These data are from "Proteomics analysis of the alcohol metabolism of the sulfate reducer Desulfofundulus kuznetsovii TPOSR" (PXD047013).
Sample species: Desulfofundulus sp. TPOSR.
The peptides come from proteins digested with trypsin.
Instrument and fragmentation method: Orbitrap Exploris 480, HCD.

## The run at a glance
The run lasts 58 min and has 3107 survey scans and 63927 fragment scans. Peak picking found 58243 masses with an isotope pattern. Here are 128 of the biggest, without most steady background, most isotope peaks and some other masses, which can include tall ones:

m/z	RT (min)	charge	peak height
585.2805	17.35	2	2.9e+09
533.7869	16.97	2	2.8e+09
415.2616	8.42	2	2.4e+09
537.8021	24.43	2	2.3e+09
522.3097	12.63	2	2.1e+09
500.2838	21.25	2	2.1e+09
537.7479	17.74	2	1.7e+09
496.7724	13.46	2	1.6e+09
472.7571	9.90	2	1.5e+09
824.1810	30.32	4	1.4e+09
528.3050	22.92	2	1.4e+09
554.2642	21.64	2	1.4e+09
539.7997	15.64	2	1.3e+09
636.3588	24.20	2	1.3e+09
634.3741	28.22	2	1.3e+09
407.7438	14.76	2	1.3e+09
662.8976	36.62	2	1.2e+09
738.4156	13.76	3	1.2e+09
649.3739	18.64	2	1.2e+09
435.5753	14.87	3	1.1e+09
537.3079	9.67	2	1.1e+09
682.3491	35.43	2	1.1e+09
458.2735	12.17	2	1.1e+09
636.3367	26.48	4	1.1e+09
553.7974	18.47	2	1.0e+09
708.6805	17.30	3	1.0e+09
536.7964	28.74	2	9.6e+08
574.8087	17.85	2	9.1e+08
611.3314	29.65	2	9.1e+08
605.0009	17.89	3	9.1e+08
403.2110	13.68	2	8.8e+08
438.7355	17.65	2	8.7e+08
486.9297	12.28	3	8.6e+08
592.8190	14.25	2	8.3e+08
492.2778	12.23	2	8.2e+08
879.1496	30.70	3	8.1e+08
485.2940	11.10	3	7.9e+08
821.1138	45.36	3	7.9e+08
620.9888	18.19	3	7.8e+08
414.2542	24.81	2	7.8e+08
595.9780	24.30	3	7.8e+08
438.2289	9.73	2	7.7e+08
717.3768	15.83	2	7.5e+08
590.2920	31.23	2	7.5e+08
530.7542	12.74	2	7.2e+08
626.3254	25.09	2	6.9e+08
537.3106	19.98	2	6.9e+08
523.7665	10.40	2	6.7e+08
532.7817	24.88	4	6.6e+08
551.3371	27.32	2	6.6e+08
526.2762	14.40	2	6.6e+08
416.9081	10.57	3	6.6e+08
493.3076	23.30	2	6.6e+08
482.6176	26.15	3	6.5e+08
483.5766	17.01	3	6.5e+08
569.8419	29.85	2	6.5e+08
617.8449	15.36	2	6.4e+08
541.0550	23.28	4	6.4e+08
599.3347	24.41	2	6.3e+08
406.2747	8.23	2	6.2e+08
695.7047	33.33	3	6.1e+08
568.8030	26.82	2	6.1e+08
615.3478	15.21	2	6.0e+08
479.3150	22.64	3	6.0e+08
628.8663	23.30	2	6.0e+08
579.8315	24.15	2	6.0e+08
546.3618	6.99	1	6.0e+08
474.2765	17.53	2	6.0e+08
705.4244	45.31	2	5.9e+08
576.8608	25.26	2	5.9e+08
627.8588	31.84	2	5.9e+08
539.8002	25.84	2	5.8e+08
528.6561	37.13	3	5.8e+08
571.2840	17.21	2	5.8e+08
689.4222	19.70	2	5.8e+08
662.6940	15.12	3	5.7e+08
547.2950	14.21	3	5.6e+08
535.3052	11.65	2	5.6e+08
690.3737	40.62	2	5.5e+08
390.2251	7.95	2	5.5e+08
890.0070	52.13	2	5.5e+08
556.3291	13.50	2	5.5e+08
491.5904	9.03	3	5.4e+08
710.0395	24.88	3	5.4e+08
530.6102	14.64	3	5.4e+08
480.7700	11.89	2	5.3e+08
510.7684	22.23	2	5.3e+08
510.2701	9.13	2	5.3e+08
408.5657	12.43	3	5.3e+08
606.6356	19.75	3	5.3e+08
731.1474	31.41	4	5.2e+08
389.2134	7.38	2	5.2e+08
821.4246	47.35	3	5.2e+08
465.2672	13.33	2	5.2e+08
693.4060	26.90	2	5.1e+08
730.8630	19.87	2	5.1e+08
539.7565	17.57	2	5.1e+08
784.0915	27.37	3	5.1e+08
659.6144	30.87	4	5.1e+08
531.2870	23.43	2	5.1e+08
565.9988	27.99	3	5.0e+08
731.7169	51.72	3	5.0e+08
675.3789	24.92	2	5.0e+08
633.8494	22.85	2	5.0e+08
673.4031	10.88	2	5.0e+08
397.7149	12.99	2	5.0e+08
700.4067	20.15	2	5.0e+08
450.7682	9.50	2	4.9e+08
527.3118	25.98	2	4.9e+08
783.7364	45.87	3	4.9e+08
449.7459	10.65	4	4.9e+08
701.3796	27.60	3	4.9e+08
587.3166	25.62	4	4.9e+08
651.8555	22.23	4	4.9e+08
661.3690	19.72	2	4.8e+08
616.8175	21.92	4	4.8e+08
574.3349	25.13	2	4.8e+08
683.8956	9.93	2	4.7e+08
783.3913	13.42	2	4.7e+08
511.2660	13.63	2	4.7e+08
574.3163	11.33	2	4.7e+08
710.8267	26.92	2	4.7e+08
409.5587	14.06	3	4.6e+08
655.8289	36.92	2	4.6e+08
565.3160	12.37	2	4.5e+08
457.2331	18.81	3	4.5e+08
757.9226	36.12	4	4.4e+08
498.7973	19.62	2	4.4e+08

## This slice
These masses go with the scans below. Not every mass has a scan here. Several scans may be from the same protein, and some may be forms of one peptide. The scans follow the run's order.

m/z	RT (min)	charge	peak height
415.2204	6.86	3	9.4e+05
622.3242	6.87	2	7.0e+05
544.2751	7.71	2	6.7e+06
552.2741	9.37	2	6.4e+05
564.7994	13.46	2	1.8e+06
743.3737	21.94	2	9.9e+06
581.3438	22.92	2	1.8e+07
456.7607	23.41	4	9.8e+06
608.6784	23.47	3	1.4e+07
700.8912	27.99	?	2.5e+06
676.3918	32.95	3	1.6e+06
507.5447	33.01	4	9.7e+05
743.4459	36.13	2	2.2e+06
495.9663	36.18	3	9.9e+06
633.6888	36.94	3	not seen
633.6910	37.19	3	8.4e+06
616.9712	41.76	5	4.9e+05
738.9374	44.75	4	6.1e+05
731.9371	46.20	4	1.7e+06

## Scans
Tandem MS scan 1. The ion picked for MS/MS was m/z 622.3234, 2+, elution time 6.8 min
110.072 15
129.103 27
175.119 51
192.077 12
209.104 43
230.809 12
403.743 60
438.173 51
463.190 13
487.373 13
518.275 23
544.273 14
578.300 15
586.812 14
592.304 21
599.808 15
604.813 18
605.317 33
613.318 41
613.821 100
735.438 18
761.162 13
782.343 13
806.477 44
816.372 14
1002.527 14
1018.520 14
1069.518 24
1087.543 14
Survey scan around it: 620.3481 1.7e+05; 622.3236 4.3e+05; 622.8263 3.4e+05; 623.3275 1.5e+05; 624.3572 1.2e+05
Interpretation: AHNDAHGLPRR
How sure: 90%
Other candidates: none close
Annotated peaks: 110.072 is Imm-H, 175.119 is y(1), 209.104 is b(2), 403.743 is y(7) 2+, 438.173 is b(4), 518.275 is y(9) 2+, 578.300 is y(10)-NH3 2+, 586.812 is y(10) 2+, 613.318 is prec-H2O 2+, 735.438 is y(6), 806.477 is y(7), 816.372 is b(8), 1018.520 is y(9)-NH3, 1069.518 is b(10)

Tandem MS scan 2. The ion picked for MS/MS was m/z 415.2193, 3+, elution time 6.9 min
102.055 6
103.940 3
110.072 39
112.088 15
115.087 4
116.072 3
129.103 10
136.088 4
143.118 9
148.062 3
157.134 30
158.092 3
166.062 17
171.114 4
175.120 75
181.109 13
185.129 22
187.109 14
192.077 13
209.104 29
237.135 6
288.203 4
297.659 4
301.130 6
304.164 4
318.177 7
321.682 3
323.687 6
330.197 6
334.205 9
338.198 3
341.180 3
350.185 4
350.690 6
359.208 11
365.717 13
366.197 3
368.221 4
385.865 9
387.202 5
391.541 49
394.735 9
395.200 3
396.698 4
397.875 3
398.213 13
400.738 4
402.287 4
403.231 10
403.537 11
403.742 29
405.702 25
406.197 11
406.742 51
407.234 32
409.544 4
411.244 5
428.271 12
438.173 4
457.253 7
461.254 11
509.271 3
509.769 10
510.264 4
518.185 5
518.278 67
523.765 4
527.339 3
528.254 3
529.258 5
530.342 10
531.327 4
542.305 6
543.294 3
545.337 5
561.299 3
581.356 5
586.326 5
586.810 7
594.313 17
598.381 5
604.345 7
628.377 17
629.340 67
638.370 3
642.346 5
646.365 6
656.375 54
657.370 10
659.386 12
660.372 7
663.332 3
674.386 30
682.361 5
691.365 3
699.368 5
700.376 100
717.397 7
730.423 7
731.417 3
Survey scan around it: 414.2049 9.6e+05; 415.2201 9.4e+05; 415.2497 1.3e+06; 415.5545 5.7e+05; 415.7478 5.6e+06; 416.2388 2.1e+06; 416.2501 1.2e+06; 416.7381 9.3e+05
The same neutral mass as scan 1, in a different charge state and at about the same time. Shared peaks include that scan's b(2), b(4), y(1), y(7) 2+, y(9) 2+ and y(10) 2+.
Interpretation: AHNDAHGLPRR
How sure: 99%
Other candidates: none close
Annotated peaks: 110.072 is Imm-H, 112.088 is Imm-R-NH3, 158.092 is y(1)-NH3, 175.120 is y(1), 181.109 is a(2), 209.104 is b(2), 368.221 is y(6) 2+, 391.541 is y(10) 3+, 403.742 is y(7) 2+, 409.544 is prec-NH3 3+, 411.244 is y(3)-NH3, 428.271 is y(3), 438.173 is b(4), 461.254 is y(8) 2+, 509.271 is y(9)-H2O 2+, 509.769 is y(9)-NH3 2+, 518.278 is y(9) 2+, 581.356 is y(5)-NH3, 586.810 is y(10) 2+, 598.381 is y(5)

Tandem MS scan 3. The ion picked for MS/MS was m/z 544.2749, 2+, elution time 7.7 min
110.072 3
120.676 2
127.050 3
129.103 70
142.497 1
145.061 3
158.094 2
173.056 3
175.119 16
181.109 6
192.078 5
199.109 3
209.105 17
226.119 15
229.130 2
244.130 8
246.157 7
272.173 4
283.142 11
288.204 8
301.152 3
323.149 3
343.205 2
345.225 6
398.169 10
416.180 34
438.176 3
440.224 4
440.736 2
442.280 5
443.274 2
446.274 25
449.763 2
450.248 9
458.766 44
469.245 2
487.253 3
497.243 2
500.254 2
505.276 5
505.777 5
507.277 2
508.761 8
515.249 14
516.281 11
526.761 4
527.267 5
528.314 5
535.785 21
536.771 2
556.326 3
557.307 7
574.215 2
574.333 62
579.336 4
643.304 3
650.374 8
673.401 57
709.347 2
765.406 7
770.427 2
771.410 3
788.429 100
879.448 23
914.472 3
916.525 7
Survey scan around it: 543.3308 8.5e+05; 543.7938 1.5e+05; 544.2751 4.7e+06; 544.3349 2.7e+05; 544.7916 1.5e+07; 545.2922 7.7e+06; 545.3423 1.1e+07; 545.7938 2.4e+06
Against scan 1, this peptide measures about 156.10 Da lighter. The peaks in common include scan 1's b(2), b(4) and y(1). Shifted by that mass, divided by the ion's charge: scan 1's y(6) to 579.336 (y(5) here), y(7) to 650.374 (y(6) here), y(9) 2+ to 440.224 (y(8) 2+ here), y(10) 2+ to 508.761 (y(9) 2+ here).
Interpretation: AHNDAHGLPR
How sure: 99%
Other candidates: none close
Annotated peaks: 110.072 is Imm-H, 158.094 is y(1)-NH3, 175.119 is y(1), 181.109 is a(2), 209.105 is b(2), 272.173 is y(2), 323.149 is b(3), 438.176 is b(4), 440.224 is y(8) 2+, 442.280 is y(4), 508.761 is y(9) 2+, 579.336 is y(5), 650.374 is y(6), 765.406 is y(7), 879.448 is y(8)

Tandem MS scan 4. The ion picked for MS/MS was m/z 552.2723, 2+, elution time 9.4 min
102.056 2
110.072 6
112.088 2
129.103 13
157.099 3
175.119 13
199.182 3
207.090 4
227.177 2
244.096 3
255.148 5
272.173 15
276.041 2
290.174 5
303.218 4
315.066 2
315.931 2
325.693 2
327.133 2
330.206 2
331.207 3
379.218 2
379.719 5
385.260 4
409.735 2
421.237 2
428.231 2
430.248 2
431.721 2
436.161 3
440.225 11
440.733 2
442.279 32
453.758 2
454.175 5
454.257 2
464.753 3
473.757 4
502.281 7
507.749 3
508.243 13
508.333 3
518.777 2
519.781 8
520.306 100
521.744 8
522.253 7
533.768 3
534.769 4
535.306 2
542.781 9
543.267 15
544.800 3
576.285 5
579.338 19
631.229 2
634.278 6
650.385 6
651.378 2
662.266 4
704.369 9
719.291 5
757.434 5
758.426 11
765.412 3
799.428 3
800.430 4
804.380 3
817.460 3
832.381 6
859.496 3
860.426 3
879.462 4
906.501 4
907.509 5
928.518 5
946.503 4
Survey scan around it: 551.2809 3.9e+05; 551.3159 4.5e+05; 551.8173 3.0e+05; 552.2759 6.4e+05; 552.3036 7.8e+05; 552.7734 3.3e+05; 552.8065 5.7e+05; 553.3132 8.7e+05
Against scan 3, the neutral mass is about 15.99 Da heavier. Recurring here: scan 3's y(1), y(2), y(4), y(5), y(6), y(7), y(8) and y(8) 2+. Shifted by that mass: scan 3's b(4) to 454.175.
Interpretation: AH[Oxidation]NDAHGLPR
How sure: 75%
Other candidates: none close
Annotated peaks: 110.072 is Imm-H, 112.088 is Imm-R-NH3, 175.119 is y(1), 207.090 is b(2)-H2O, 255.148 is y(2)-NH3, 272.173 is y(2), 290.174 is y(5) 2+, 325.693 is y(6) 2+, 385.260 is y(3), 431.721 is y(8)-NH3 2+, 436.161 is b(4)-H2O, 440.225 is y(8) 2+, 442.279 is y(4), 454.175 is b(4), 507.749 is y(9)-H2O 2+, 508.243 is y(9)-NH3 2+, 543.267 is prec-H2O 2+, 579.338 is y(5), 634.278 is a(6), 650.385 is y(6), 662.266 is b(6), 719.291 is b(7), 765.412 is y(7), 804.380 is a(8), 832.381 is b(8), 879.462 is y(8)

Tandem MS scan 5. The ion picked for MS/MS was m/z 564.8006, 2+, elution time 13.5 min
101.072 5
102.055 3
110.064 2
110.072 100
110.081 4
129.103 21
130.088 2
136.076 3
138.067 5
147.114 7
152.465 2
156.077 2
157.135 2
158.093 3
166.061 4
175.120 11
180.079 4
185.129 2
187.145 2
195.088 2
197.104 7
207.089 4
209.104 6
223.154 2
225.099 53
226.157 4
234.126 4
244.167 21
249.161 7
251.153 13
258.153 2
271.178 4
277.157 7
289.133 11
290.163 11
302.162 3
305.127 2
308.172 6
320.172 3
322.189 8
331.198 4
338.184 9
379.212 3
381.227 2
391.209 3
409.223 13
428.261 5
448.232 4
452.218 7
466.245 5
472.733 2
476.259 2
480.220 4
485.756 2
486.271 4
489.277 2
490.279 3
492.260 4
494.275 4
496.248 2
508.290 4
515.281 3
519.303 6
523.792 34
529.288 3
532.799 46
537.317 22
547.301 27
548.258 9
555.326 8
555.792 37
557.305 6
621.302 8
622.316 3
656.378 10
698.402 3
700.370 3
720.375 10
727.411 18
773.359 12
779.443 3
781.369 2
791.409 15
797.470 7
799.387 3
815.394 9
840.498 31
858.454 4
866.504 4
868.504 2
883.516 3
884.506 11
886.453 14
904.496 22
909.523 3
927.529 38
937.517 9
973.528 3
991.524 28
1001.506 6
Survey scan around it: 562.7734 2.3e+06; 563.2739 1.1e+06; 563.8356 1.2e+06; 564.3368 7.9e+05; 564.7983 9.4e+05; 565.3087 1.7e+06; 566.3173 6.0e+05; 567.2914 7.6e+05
Interpretation: HSLAVEAVM[Oxidation]R
How sure: 99%
Other candidates: none close
Annotated peaks: 102.055 is Imm-E, 110.072 is Imm-H, 158.093 is y(1)-NH3, 175.120 is y(1), 197.104 is a(2), 207.089 is b(2)-H2O, 225.099 is b(2), 305.127 is y(2)-NH3, 320.172 is b(3)-H2O, 338.184 is b(3), 381.227 is a(4), 391.209 is b(4)-H2O, 409.223 is b(4), 428.261 is y(4)-CH4SO, 490.279 is b(5)-H2O, 492.260 is y(4), 508.290 is b(5), 532.799 is prec-CH4SO 2+, 555.792 is prec-H2O 2+, 557.305 is y(5)-CH4SO, 621.302 is y(5), 656.378 is y(6)-CH4SO, 720.375 is y(6), 727.411 is y(7)-CH4SO, 791.409 is y(7), 840.498 is y(8)-CH4SO, 904.496 is y(8), 927.529 is y(9)-CH4SO, 973.528 is y(9)-H2O, 991.524 is y(9)

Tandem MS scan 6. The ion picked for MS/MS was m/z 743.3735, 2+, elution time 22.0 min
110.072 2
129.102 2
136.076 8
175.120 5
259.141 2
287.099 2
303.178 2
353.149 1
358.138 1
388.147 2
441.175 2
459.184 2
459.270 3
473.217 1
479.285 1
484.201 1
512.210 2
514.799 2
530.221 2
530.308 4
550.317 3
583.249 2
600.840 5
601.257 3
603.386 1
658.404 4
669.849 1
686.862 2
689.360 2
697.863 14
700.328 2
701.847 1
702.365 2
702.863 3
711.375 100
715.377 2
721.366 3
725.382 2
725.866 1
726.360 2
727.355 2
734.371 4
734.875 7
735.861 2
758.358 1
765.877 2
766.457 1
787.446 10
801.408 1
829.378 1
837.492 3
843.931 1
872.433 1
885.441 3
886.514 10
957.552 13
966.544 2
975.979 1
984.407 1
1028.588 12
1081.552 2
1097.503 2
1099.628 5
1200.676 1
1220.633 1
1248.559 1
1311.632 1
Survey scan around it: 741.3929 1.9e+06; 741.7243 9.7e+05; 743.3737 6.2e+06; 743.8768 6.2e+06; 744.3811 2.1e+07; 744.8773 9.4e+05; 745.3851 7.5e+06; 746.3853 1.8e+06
Interpretation: no confident match

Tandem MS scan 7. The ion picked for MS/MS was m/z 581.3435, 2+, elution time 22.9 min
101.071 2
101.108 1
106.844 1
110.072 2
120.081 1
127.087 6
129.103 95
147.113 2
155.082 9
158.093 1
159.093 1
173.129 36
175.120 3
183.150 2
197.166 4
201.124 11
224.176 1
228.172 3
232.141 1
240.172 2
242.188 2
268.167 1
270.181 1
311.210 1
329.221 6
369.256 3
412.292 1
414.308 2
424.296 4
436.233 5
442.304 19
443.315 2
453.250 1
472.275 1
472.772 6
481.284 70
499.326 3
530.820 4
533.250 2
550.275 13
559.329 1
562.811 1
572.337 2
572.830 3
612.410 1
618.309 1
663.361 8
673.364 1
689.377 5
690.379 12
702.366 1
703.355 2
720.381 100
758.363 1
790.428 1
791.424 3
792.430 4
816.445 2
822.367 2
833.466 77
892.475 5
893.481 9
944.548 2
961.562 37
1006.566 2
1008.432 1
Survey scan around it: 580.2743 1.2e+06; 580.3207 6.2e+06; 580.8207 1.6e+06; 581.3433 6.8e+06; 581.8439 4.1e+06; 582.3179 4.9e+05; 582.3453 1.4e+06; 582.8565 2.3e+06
Interpretation: TVKIGINGFGR
How sure: 99%
Other candidates: none close
Annotated peaks: 101.108 is Imm-K, 120.081 is Imm-F, 158.093 is y(1)-NH3, 173.129 is a(2), 175.120 is y(1), 201.124 is b(2), 228.172 is VK internal, 232.141 is y(2), 242.188 is KI internal, 311.210 is b(3)-H2O, 329.221 is b(3), 412.292 is KIGI internal, 414.308 is a(4), 424.296 is b(4)-H2O, 436.233 is y(4), 442.304 is b(4), 472.772 is y(9)-NH3 2+, 481.284 is y(9) 2+, 499.326 is b(5), 530.820 is y(10) 2+, 533.250 is y(5)-NH3, 550.275 is y(5), 572.337 is prec-H2O 2+, 572.830 is prec-NH3 2+, 612.410 is b(6), 663.361 is y(6), 703.355 is y(7)-NH3, 720.381 is y(7), 816.445 is y(8)-NH3, 833.466 is y(8), 961.562 is y(9)

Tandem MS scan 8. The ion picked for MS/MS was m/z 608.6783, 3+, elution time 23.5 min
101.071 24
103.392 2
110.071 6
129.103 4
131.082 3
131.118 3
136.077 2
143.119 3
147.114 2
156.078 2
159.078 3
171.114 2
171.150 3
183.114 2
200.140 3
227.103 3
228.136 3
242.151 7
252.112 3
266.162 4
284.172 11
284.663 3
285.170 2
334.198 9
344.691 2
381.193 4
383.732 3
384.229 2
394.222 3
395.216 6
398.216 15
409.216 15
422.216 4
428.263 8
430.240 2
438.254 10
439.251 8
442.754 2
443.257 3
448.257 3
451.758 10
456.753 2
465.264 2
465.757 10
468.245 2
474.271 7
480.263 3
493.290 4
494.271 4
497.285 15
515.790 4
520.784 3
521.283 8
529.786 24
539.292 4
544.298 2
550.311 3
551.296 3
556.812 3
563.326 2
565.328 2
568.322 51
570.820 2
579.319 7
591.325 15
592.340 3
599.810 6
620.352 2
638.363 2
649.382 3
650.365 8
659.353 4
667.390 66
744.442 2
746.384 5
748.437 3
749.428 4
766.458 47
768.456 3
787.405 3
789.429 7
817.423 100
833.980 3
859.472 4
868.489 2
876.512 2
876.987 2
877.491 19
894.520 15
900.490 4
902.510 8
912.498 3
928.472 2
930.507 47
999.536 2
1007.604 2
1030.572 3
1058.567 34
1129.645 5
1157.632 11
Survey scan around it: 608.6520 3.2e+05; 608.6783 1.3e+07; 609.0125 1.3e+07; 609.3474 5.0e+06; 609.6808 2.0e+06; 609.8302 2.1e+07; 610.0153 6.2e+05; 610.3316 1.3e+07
Interpretation: ASLRYPEIQVVAVNHK
How sure: 99%
Other candidates: none close
Annotated peaks: 101.071 is Imm-Q, 110.071 is Imm-H, 129.103 is y(1)-H2O, 131.082 is a(2), 136.077 is Imm-Y, 143.119 is VA-CO internal, 147.114 is y(1), 159.078 is b(2), 171.114 is VA internal, 200.140 is QV-CO internal, 227.103 is PE internal, 228.136 is QV internal, 242.151 is IQ internal, 252.112 is NH internal, 266.162 is y(2)-H2O, 284.172 is y(2), 284.663 is y(5) 2+, 334.198 is y(6) 2+, 344.691 is b(6) 2+, 381.193 is y(3)-NH3, 383.732 is y(7) 2+, 398.216 is y(3), 409.216 is b(7) 2+, 422.216 is AVNH internal, 428.263 is b(4), 439.251 is y(8)-NH3 2+, 456.753 is b(8)-H2O 2+, 465.757 is b(8) 2+, 468.245 is PEIQ internal, 480.263 is y(4)-NH3, 497.285 is y(4), 520.784 is b(9)-H2O 2+, 529.786 is b(9) 2+, 551.296 is y(5)-NH3, 568.322 is y(5), 579.319 is b(10) 2+, 591.325 is b(5), 650.365 is y(6)-NH3, 667.390 is y(6), 749.428 is y(7)-NH3, 766.458 is y(7), 789.429 is a(7), 817.423 is b(7), 868.489 is y(15)-NH3 2+, 876.987 is y(15) 2+, 877.491 is y(8)-NH3, 894.520 is y(8), 902.510 is a(8), 912.498 is b(8)-H2O, 930.507 is b(8), 1007.604 is y(9), 1030.572 is a(9), 1058.567 is b(9), 1129.645 is a(10), 1157.632 is b(10)

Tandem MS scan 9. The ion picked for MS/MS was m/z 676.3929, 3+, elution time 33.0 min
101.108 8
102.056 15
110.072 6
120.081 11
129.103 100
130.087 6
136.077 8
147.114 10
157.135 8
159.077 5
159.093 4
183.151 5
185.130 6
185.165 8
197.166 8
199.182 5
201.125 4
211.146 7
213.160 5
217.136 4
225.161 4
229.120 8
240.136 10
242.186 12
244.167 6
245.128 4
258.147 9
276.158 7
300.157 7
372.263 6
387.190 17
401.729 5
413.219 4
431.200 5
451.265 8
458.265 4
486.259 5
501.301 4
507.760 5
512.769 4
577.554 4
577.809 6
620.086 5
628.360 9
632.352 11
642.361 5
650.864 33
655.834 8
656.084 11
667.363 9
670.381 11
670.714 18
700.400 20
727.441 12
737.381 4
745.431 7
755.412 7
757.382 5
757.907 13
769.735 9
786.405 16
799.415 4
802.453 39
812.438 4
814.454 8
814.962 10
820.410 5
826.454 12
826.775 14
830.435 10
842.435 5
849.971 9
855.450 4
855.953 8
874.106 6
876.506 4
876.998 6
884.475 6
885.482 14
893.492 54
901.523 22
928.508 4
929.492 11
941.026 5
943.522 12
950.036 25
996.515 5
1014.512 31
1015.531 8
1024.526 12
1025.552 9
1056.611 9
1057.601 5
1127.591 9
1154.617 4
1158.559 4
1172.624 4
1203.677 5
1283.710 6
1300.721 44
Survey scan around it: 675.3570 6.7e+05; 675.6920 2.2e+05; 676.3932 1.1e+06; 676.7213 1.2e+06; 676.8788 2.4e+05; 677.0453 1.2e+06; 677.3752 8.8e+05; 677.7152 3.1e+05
Interpretation: KLSAIDVPFLLNRFHEK
How sure: 90%
Other candidates: none close
Annotated peaks: 101.108 is a(1), 102.056 is Imm-E, 110.072 is Imm-H, 120.081 is Imm-F, 129.103 is y(1)-H2O, 130.087 is y(1)-NH3, 147.114 is y(1), 225.161 is b(2)-NH3, 242.186 is b(2), 258.147 is y(2)-H2O, 276.158 is y(2), 300.157 is AID internal, 387.190 is SAID internal, 413.219 is y(3), 628.360 is b(6), 642.361 is y(10)-NH3 2+, 650.864 is y(10) 2+, 670.381 is prec-H2O 3+, 670.714 is prec-NH3 3+, 700.400 is y(11) 2+, 727.441 is b(7), 757.907 is y(12) 2+, 814.454 is y(13) 2+, 814.962 is y(13) 2+ isotope, 830.435 is y(6), 849.971 is y(14) 2+, 876.506 is b(15) 2+, 884.475 is y(15)-H2O 2+, 893.492 is y(15) 2+, 941.026 is b(16) 2+, 943.522 is y(7), 950.036 is y(16) 2+, 1056.611 is y(8), 1203.677 is y(9), 1283.710 is y(10)-NH3, 1300.721 is y(10)

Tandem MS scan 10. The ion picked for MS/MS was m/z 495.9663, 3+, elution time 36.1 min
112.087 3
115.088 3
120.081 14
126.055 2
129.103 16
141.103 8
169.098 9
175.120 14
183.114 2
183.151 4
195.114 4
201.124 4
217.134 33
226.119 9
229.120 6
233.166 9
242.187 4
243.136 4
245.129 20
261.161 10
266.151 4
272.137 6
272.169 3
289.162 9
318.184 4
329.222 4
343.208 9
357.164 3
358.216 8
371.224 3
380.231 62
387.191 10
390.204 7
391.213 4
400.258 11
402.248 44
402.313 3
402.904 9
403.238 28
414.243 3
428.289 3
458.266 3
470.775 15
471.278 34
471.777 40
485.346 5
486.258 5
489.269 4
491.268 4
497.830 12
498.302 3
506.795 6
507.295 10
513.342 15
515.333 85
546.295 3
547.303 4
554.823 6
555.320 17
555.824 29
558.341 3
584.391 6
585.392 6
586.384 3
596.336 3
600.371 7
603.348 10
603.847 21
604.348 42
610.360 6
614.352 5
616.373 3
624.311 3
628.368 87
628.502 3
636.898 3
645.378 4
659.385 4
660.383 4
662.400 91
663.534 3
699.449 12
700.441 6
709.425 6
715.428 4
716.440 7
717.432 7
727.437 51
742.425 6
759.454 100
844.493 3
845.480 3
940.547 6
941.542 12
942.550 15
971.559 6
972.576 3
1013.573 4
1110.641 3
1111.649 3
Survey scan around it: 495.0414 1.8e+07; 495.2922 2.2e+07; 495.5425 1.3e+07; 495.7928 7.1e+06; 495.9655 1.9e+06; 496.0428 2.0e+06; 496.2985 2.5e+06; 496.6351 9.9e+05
Relative to scan 9, the neutral mass is about 541.28 Da lighter. The peaks in common include scan 9's b(2), b(6) and b(7). Moved by the same mass: scan 9's y(6) to 289.162 (y(2) here), y(7) to 402.248 (y(3) here), y(8) to 515.333 (y(4) here), y(9) to 662.400 (y(5) here), y(10) to 759.454 (y(6) here).
Interpretation: KLSAIDVPFLLNR
How sure: 99%
Other candidates: none close
Annotated peaks: 112.087 is Imm-R-NH3, 120.081 is Imm-F, 175.120 is y(1), 183.114 is LS-H2O internal, 201.124 is LS internal, 217.134 is PF-CO internal, 229.120 is ID internal, 242.187 is b(2), 245.129 is PF internal, 272.137 is y(2)-NH3, 289.162 is y(2), 329.222 is b(3), 358.216 is PFL internal, 380.231 is y(6) 2+, 387.191 is SAID internal, 400.258 is b(4), 402.248 is y(3), 485.346 is a(5), 498.302 is y(4)-NH3, 513.342 is b(5), 515.333 is y(4), 600.371 is a(6), 610.360 is b(6)-H2O, 628.368 is b(6), 645.378 is y(5)-NH3, 662.400 is y(5), 709.425 is b(7)-H2O, 727.437 is b(7), 742.425 is y(6)-NH3, 759.454 is y(6), 971.559 is b(9)
Further peaks fit a co-eluting peptide: FLEVIGLPPAPQMIKAPR/4 at m/z 495.04, with 261.161 is b(2), 343.208 is y(3), 390.204 is b(3), 489.269 is b(4), 584.391 is y(5), 715.428 is y(6), 940.547 is y(8)

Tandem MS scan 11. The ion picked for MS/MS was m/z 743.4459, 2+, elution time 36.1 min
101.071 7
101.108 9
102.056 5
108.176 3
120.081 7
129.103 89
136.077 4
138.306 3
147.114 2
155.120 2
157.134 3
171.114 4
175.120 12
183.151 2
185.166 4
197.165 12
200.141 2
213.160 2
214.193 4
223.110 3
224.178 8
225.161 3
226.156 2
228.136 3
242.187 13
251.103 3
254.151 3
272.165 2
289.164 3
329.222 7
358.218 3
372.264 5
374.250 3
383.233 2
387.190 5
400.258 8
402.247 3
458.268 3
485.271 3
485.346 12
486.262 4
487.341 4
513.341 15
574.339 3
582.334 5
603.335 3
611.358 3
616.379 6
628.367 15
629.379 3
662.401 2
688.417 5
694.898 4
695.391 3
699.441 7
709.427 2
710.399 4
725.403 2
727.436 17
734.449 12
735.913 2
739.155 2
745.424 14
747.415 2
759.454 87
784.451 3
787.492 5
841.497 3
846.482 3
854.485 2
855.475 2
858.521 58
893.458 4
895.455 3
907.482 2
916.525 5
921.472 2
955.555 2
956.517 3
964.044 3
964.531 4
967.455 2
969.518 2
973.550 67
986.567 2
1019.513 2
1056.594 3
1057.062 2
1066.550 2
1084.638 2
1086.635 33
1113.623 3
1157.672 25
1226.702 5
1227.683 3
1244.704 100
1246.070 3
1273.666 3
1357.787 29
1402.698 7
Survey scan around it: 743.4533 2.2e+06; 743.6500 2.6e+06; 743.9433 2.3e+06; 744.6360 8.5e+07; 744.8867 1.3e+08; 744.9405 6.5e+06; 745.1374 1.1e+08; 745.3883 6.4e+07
Same neutral mass as scan 10, in a different charge state and at about the same time. Recurring here: scan 10's b(5), b(6), b(7), y(1), y(2), y(3), y(5) and y(6).
Interpretation: KLSAIDVPFLLNR
How sure: 99%
Other candidates: none close
Annotated peaks: 101.108 is a(1), 120.081 is Imm-F, 175.120 is y(1), 200.141 is LN-CO internal, 214.193 is a(2), 224.178 is b(2)-H2O, 225.161 is b(2)-NH3, 228.136 is LN internal, 242.187 is b(2), 289.164 is y(2), 329.222 is b(3), 372.264 is a(4), 383.233 is b(4)-NH3, 387.190 is SAID internal, 400.258 is b(4), 402.247 is y(3), 485.346 is a(5), 513.341 is b(5), 628.367 is b(6), 662.401 is y(5), 699.441 is a(7), 709.427 is b(7)-H2O, 727.436 is b(7), 759.454 is y(6), 841.497 is y(7)-NH3, 858.521 is y(7), 956.517 is y(8)-NH3, 973.550 is y(8), 1084.638 is b(10), 1086.635 is y(9), 1157.672 is y(10), 1226.702 is y(11)-H2O, 1227.683 is y(11)-NH3, 1244.704 is y(11), 1357.787 is y(12)

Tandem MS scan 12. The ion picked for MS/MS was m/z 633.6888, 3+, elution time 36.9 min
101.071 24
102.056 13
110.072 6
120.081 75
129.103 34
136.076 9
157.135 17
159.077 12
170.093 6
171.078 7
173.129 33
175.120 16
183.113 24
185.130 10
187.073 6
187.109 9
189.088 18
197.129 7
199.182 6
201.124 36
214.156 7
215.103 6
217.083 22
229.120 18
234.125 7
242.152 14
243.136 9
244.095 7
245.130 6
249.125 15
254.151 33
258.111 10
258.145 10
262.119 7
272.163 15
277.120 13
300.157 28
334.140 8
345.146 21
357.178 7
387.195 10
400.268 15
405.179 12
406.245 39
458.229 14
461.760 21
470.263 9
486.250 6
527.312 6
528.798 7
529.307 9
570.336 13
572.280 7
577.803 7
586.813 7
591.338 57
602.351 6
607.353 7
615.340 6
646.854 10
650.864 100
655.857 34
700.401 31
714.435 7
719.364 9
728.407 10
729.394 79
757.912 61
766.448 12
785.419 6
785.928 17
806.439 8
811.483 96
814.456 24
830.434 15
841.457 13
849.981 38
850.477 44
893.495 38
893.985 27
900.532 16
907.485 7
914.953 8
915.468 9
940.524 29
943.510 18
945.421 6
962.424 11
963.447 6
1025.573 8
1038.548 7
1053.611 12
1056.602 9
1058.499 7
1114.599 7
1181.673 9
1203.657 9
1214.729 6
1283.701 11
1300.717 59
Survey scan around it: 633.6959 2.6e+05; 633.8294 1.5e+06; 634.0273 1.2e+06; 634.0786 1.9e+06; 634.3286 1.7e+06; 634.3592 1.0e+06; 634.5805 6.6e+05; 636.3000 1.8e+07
Against scan 9, this peptide measures about 128.11 Da lighter. Recurring here: scan 9's y(9), y(10), y(10) 2+, y(11) 2+, y(12) 2+, y(13) 2+, y(14) 2+ and y(15) 2+.
Interpretation: LSAIDVPFLLNRFHEK
How sure: 99%
Other candidates: none close
Annotated peaks: 102.056 is Imm-E, 110.072 is Imm-H, 120.081 is Imm-F, 129.103 is y(1)-H2O, 173.129 is a(2), 183.113 is b(2)-H2O, 201.124 is b(2), 254.151 is b(3)-H2O, 258.145 is y(2)-H2O, 272.163 is b(3), 300.157 is AID internal, 528.798 is y(8) 2+, 650.864 is y(10) 2+, 700.401 is y(11) 2+, 757.912 is y(12) 2+, 814.456 is y(13) 2+, 830.434 is y(6), 841.457 is y(14)-NH3 2+, 849.981 is y(14) 2+, 850.477 is y(14) 2+ isotope, 893.495 is y(15) 2+, 943.510 is y(7), 1056.602 is y(8), 1203.657 is y(9), 1283.701 is y(10)-NH3, 1300.717 is y(10)
Further peaks fit a co-eluting peptide: SEQINFDQIFEGAIEPGKEPKR/4 at m/z 633.82, with 175.120 is y(1), 217.083 is b(2), 400.268 is y(3), 458.229 is b(4), 811.483 is y(7), 940.524 is y(8), 962.424 is b(8), 1053.611 is y(9), 1181.673 is y(11)

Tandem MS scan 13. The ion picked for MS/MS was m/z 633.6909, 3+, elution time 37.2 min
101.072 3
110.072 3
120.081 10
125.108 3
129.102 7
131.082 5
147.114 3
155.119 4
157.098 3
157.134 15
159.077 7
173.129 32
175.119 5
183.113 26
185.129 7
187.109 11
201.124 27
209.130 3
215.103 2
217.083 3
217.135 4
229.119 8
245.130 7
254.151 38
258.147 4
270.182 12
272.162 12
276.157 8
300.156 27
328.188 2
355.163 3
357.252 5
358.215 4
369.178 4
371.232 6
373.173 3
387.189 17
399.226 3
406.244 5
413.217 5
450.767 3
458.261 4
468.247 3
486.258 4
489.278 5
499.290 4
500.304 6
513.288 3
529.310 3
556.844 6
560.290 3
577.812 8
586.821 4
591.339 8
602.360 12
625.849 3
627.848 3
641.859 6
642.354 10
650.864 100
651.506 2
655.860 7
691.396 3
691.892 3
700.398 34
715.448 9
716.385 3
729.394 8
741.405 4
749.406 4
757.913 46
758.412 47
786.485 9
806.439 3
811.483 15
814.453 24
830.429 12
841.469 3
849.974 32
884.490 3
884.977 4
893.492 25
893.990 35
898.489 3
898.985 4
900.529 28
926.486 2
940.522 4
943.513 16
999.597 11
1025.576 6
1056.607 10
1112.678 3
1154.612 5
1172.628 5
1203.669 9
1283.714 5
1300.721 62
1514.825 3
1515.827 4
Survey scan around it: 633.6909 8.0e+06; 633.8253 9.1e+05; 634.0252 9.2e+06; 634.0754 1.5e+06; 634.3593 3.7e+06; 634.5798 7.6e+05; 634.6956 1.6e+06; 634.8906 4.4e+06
The same precursor as scan 12 and at about the same time. Recurring here: scan 12's y(9), y(10), y(10) 2+, y(11) 2+, y(12) 2+, y(13) 2+, y(14) 2+ and y(15) 2+.
Interpretation: LSAIDVPFLLNRFHEK
How sure: 99%
Other candidates: none close
Annotated peaks: 110.072 is Imm-H, 120.081 is Imm-F, 129.102 is y(1)-H2O, 131.082 is SA-CO internal, 147.114 is y(1), 157.134 is AI-CO internal, 159.077 is SA internal, 173.129 is a(2), 183.113 is b(2)-H2O, 185.129 is AI internal, 187.109 is DV-CO internal, 201.124 is b(2), 215.103 is DV internal, 217.135 is PF-CO internal, 229.119 is ID internal, 245.130 is PF internal, 254.151 is b(3)-H2O, 258.147 is y(2)-H2O, 272.162 is b(3), 276.157 is y(2), 300.156 is AID internal, 328.188 is IDV internal, 358.215 is PFL internal, 387.189 is SAID internal, 399.226 is AIDV internal, 413.217 is y(3), 560.290 is y(4), 641.859 is y(10)-H2O 2+, 642.354 is y(10)-NH3 2+, 650.864 is y(10) 2+, 691.396 is y(11)-H2O 2+, 691.892 is y(11)-NH3 2+, 700.398 is y(11) 2+, 716.385 is y(5), 749.406 is y(12)-NH3 2+, 757.913 is y(12) 2+, 758.412 is y(12) 2+ isotope, 814.453 is y(13) 2+, 830.429 is y(6), 849.974 is y(14) 2+, 884.490 is y(15)-H2O 2+, 884.977 is y(15)-NH3 2+, 893.492 is y(15) 2+, 893.990 is y(15) 2+ isotope, 926.486 is y(7)-NH3, 943.513 is y(7), 1056.607 is y(8), 1203.669 is y(9), 1300.721 is y(10), 1514.825 is y(12), 1515.827 is y(12) isotope

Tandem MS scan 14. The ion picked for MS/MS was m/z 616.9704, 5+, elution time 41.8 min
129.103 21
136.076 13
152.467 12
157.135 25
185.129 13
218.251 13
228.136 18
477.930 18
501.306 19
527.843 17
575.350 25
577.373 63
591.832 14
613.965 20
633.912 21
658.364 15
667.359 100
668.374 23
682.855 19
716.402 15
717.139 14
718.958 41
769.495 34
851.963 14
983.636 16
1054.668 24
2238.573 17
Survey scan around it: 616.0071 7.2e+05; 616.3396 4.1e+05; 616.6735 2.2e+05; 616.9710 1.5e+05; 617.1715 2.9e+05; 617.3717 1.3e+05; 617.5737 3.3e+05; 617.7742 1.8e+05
Interpretation: RSLLDKALYASDPLTGLIVAGALIKPEKK
How sure: 90%
Other candidates: none close
Annotated peaks: 129.103 is y(1)-H2O, 136.076 is Imm-Y, 157.135 is AL-CO internal, 185.129 is AL internal, 228.136 is VAG internal, 501.306 is y(4), 527.843 is y(10) 2+, 577.373 is y(11) 2+, 633.912 is y(12) 2+, 658.364 is b(12)-H2O 2+, 667.359 is b(12) 2+, 718.958 is y(14) 2+, 769.495 is y(15) 2+, 983.636 is y(9), 1054.668 is y(10)

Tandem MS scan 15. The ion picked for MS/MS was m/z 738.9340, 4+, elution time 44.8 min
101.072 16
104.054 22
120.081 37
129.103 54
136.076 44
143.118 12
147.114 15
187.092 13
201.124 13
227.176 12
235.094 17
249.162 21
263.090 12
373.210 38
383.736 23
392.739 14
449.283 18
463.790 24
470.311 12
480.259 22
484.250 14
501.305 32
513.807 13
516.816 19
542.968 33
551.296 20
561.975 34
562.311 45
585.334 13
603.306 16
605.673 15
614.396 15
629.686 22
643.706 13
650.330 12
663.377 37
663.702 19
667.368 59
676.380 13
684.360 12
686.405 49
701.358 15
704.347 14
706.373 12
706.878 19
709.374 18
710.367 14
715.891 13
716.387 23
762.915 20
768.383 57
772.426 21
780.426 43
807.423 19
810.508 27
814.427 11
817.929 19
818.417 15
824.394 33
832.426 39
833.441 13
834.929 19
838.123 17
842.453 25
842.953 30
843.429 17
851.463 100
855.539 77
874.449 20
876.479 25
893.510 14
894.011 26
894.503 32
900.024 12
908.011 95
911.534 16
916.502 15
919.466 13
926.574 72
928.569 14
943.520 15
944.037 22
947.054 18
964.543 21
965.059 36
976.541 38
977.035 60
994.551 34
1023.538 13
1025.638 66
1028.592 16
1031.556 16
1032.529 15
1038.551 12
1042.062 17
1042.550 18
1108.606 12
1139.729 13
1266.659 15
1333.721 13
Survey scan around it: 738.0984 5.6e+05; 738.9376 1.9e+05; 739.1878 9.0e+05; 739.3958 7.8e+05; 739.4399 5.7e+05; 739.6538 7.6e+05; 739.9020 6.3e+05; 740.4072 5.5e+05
Relative to scan 14, this peptide measures about 128.11 Da lighter. Recurring here: that scan's b(12) 2+. Shifted by that mass, divided by the ion's charge: that scan's y(9) to 855.539 (y(8) here), y(10) to 926.574 (y(9) here), y(10) 2+ to 463.790 (y(9) 2+ here).
Interpretation: RSLLDKALYASDPLTGLIVAGALIKPEK
How sure: 99%
Other candidates: none close
Annotated peaks: 129.103 is y(1)-H2O, 136.076 is Imm-Y, 147.114 is y(1), 373.210 is y(3), 383.736 is b(7)-H2O 2+, 392.739 is b(7) 2+, 449.283 is b(8) 2+, 463.790 is y(9) 2+, 470.311 is b(4), 501.305 is y(4), 585.334 is b(5), 605.673 is b(17) 3+, 614.396 is y(5), 667.368 is b(12) 2+, 676.380 is b(19) 3+, 706.878 is b(13)-H2O 2+, 715.891 is b(13) 2+, 716.387 is b(13) 2+ isotope, 772.426 is b(14) 2+, 810.508 is y(16) 2+, 814.427 is b(15)-NH3 2+, 842.453 is b(16)-H2O 2+, 842.953 is b(16)-NH3 2+, 851.463 is b(16) 2+, 855.539 is y(8), 908.011 is b(17) 2+, 911.534 is y(18) 2+, 926.574 is y(9), 947.054 is y(19) 2+, 964.543 is b(18) 2+, 1025.638 is y(10), 1028.592 is y(20) 2+, 1333.721 is b(12)

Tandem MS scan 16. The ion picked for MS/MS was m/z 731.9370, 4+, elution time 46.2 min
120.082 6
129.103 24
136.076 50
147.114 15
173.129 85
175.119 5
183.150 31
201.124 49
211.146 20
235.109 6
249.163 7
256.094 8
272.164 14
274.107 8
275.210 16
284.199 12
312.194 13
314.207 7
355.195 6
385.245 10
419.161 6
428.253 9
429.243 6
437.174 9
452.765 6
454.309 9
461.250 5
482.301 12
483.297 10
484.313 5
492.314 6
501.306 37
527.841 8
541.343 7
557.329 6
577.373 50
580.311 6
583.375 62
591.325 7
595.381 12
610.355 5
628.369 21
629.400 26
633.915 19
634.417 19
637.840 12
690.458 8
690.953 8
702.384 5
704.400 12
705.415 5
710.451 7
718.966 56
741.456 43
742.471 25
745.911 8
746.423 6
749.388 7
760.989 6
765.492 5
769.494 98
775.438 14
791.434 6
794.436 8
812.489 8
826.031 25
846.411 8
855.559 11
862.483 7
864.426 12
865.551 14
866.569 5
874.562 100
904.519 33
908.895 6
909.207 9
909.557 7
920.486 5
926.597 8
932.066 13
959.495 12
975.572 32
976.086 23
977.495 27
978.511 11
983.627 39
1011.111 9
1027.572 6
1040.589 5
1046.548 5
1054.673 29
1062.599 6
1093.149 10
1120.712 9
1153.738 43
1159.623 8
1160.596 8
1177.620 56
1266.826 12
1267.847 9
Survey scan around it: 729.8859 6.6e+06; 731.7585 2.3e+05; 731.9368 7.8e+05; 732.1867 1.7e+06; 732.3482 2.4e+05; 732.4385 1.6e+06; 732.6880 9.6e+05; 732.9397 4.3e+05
Relative to scan 14, this peptide measures about 156.10 Da lighter. Recurring here: that scan's y(4), y(9), y(10), y(10) 2+, y(11) 2+, y(12) 2+, y(14) 2+ and y(15) 2+.
Interpretation: SLLDKALYASDPLTGLIVAGALIKPEKK
How sure: 99%
Other candidates: none close
Annotated peaks: 129.103 is y(1)-H2O, 136.076 is Imm-Y, 147.114 is y(1), 173.129 is a(2), 183.150 is PL-CO internal, 201.124 is b(2), 211.146 is PL internal, 235.109 is YA internal, 256.094 is ASD-H2O internal, 272.164 is LTG internal, 274.107 is ASD internal, 275.210 is y(2), 284.199 is GLI internal, 312.194 is PLT internal, 314.207 is b(3), 385.245 is y(11) 3+, 428.253 is LDKA internal, 429.243 is b(4), 452.765 is b(8) 2+, 482.301 is PLTGL internal, 483.297 is y(4)-H2O, 492.314 is y(9) 2+, 501.306 is y(4), 527.841 is y(10) 2+, 557.329 is b(5), 577.373 is y(11) 2+, 580.311 is b(11)-H2O 2+, 583.375 is y(17) 3+, 595.381 is PLTGLI internal, 610.355 is b(6)-H2O, 628.369 is b(6), 629.400 is y(5), 633.915 is y(12) 2+, 634.417 is y(12) 2+ isotope, 637.840 is b(12) 2+, 690.458 is y(13) 2+, 690.953 is y(13) 2+ isotope, 710.451 is y(14)-NH3 2+, 718.966 is y(14) 2+, 741.456 is b(7), 760.989 is y(15)-NH3 2+, 769.494 is y(15) 2+, 826.031 is y(16) 2+, 855.559 is y(7), 865.551 is y(17)-H2O 2+, 874.562 is y(17) 2+, 904.519 is b(8), 926.597 is y(8), 932.066 is y(18) 2+, 975.572 is y(19) 2+, 983.627 is y(9), 1011.111 is y(20) 2+, 1054.673 is y(10), 1062.599 is b(10), 1153.738 is y(11), 1159.623 is b(11)-H2O, 1160.596 is b(11)-NH3, 1177.620 is b(11), 1266.826 is y(12)

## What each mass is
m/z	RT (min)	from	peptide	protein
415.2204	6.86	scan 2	AHNDAHGLPRR	HD/PDEase domain-containing protein (A0A1M6C5E8)
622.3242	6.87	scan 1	AHNDAHGLPRR	HD/PDEase domain-containing protein (A0A1M6C5E8)
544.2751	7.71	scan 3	AHNDAHGLPR	HD/PDEase domain-containing protein (A0A1M6C5E8)
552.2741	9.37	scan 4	AH[Oxidation]NDAHGLPR (uncertain)	HD/PDEase domain-containing protein (A0A1M6C5E8), if the peptide is right
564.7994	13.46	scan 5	HSLAVEAVM[Oxidation]R	HD/PDEase domain-containing protein (A0A1M6C5E8)
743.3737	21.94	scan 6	unlabelled	-
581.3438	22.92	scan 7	TVKIGINGFGR	Glyceraldehyde-3-phosphate dehydrogenase (A0A1M6C463)
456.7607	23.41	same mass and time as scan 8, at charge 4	ASLRYPEIQVVAVNHK	Glyceraldehyde-3-phosphate dehydrogenase (A0A1M6C463)
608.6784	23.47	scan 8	ASLRYPEIQVVAVNHK	Glyceraldehyde-3-phosphate dehydrogenase (A0A1M6C463)
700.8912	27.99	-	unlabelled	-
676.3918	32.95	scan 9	KLSAIDVPFLLNRFHEK	HD/PDEase domain-containing protein (A0A1M6C5E8)
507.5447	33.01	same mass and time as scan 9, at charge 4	KLSAIDVPFLLNRFHEK	HD/PDEase domain-containing protein (A0A1M6C5E8)
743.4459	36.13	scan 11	KLSAIDVPFLLNR	HD/PDEase domain-containing protein (A0A1M6C5E8)
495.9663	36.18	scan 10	KLSAIDVPFLLNR	HD/PDEase domain-containing protein (A0A1M6C5E8)
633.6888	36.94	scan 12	LSAIDVPFLLNRFHEK	HD/PDEase domain-containing protein (A0A1M6C5E8)
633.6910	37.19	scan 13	LSAIDVPFLLNRFHEK	HD/PDEase domain-containing protein (A0A1M6C5E8)
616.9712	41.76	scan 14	RSLLDKALYASDPLTGLIVAGALIKPEKK	HD/PDEase domain-containing protein (A0A1M6C5E8)
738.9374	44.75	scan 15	RSLLDKALYASDPLTGLIVAGALIKPEK	HD/PDEase domain-containing protein (A0A1M6C5E8)
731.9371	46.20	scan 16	SLLDKALYASDPLTGLIVAGALIKPEKK	HD/PDEase domain-containing protein (A0A1M6C5E8)

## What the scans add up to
- Scans 1, 2, 3, 5, 9, 10, 11, 12, 13, 14, 15 and 16: 9 peptides of HD/PDEase domain-containing protein (SAMN02745219_00602, A0A1M6C5E8, Desulfofundulus thermosubterraneus). These scans cover residues 22-31 and 88-142 of its 183 residues. Scan 4 may belong here too.
- Scans 7 and 8: 2 peptides of Glyceraldehyde-3-phosphate dehydrogenase (SAMN02745219_00590, A0A1M6C463, Desulfofundulus thermosubterraneus). These scans cover residues 2-12 and 20-35 of its 343 residues.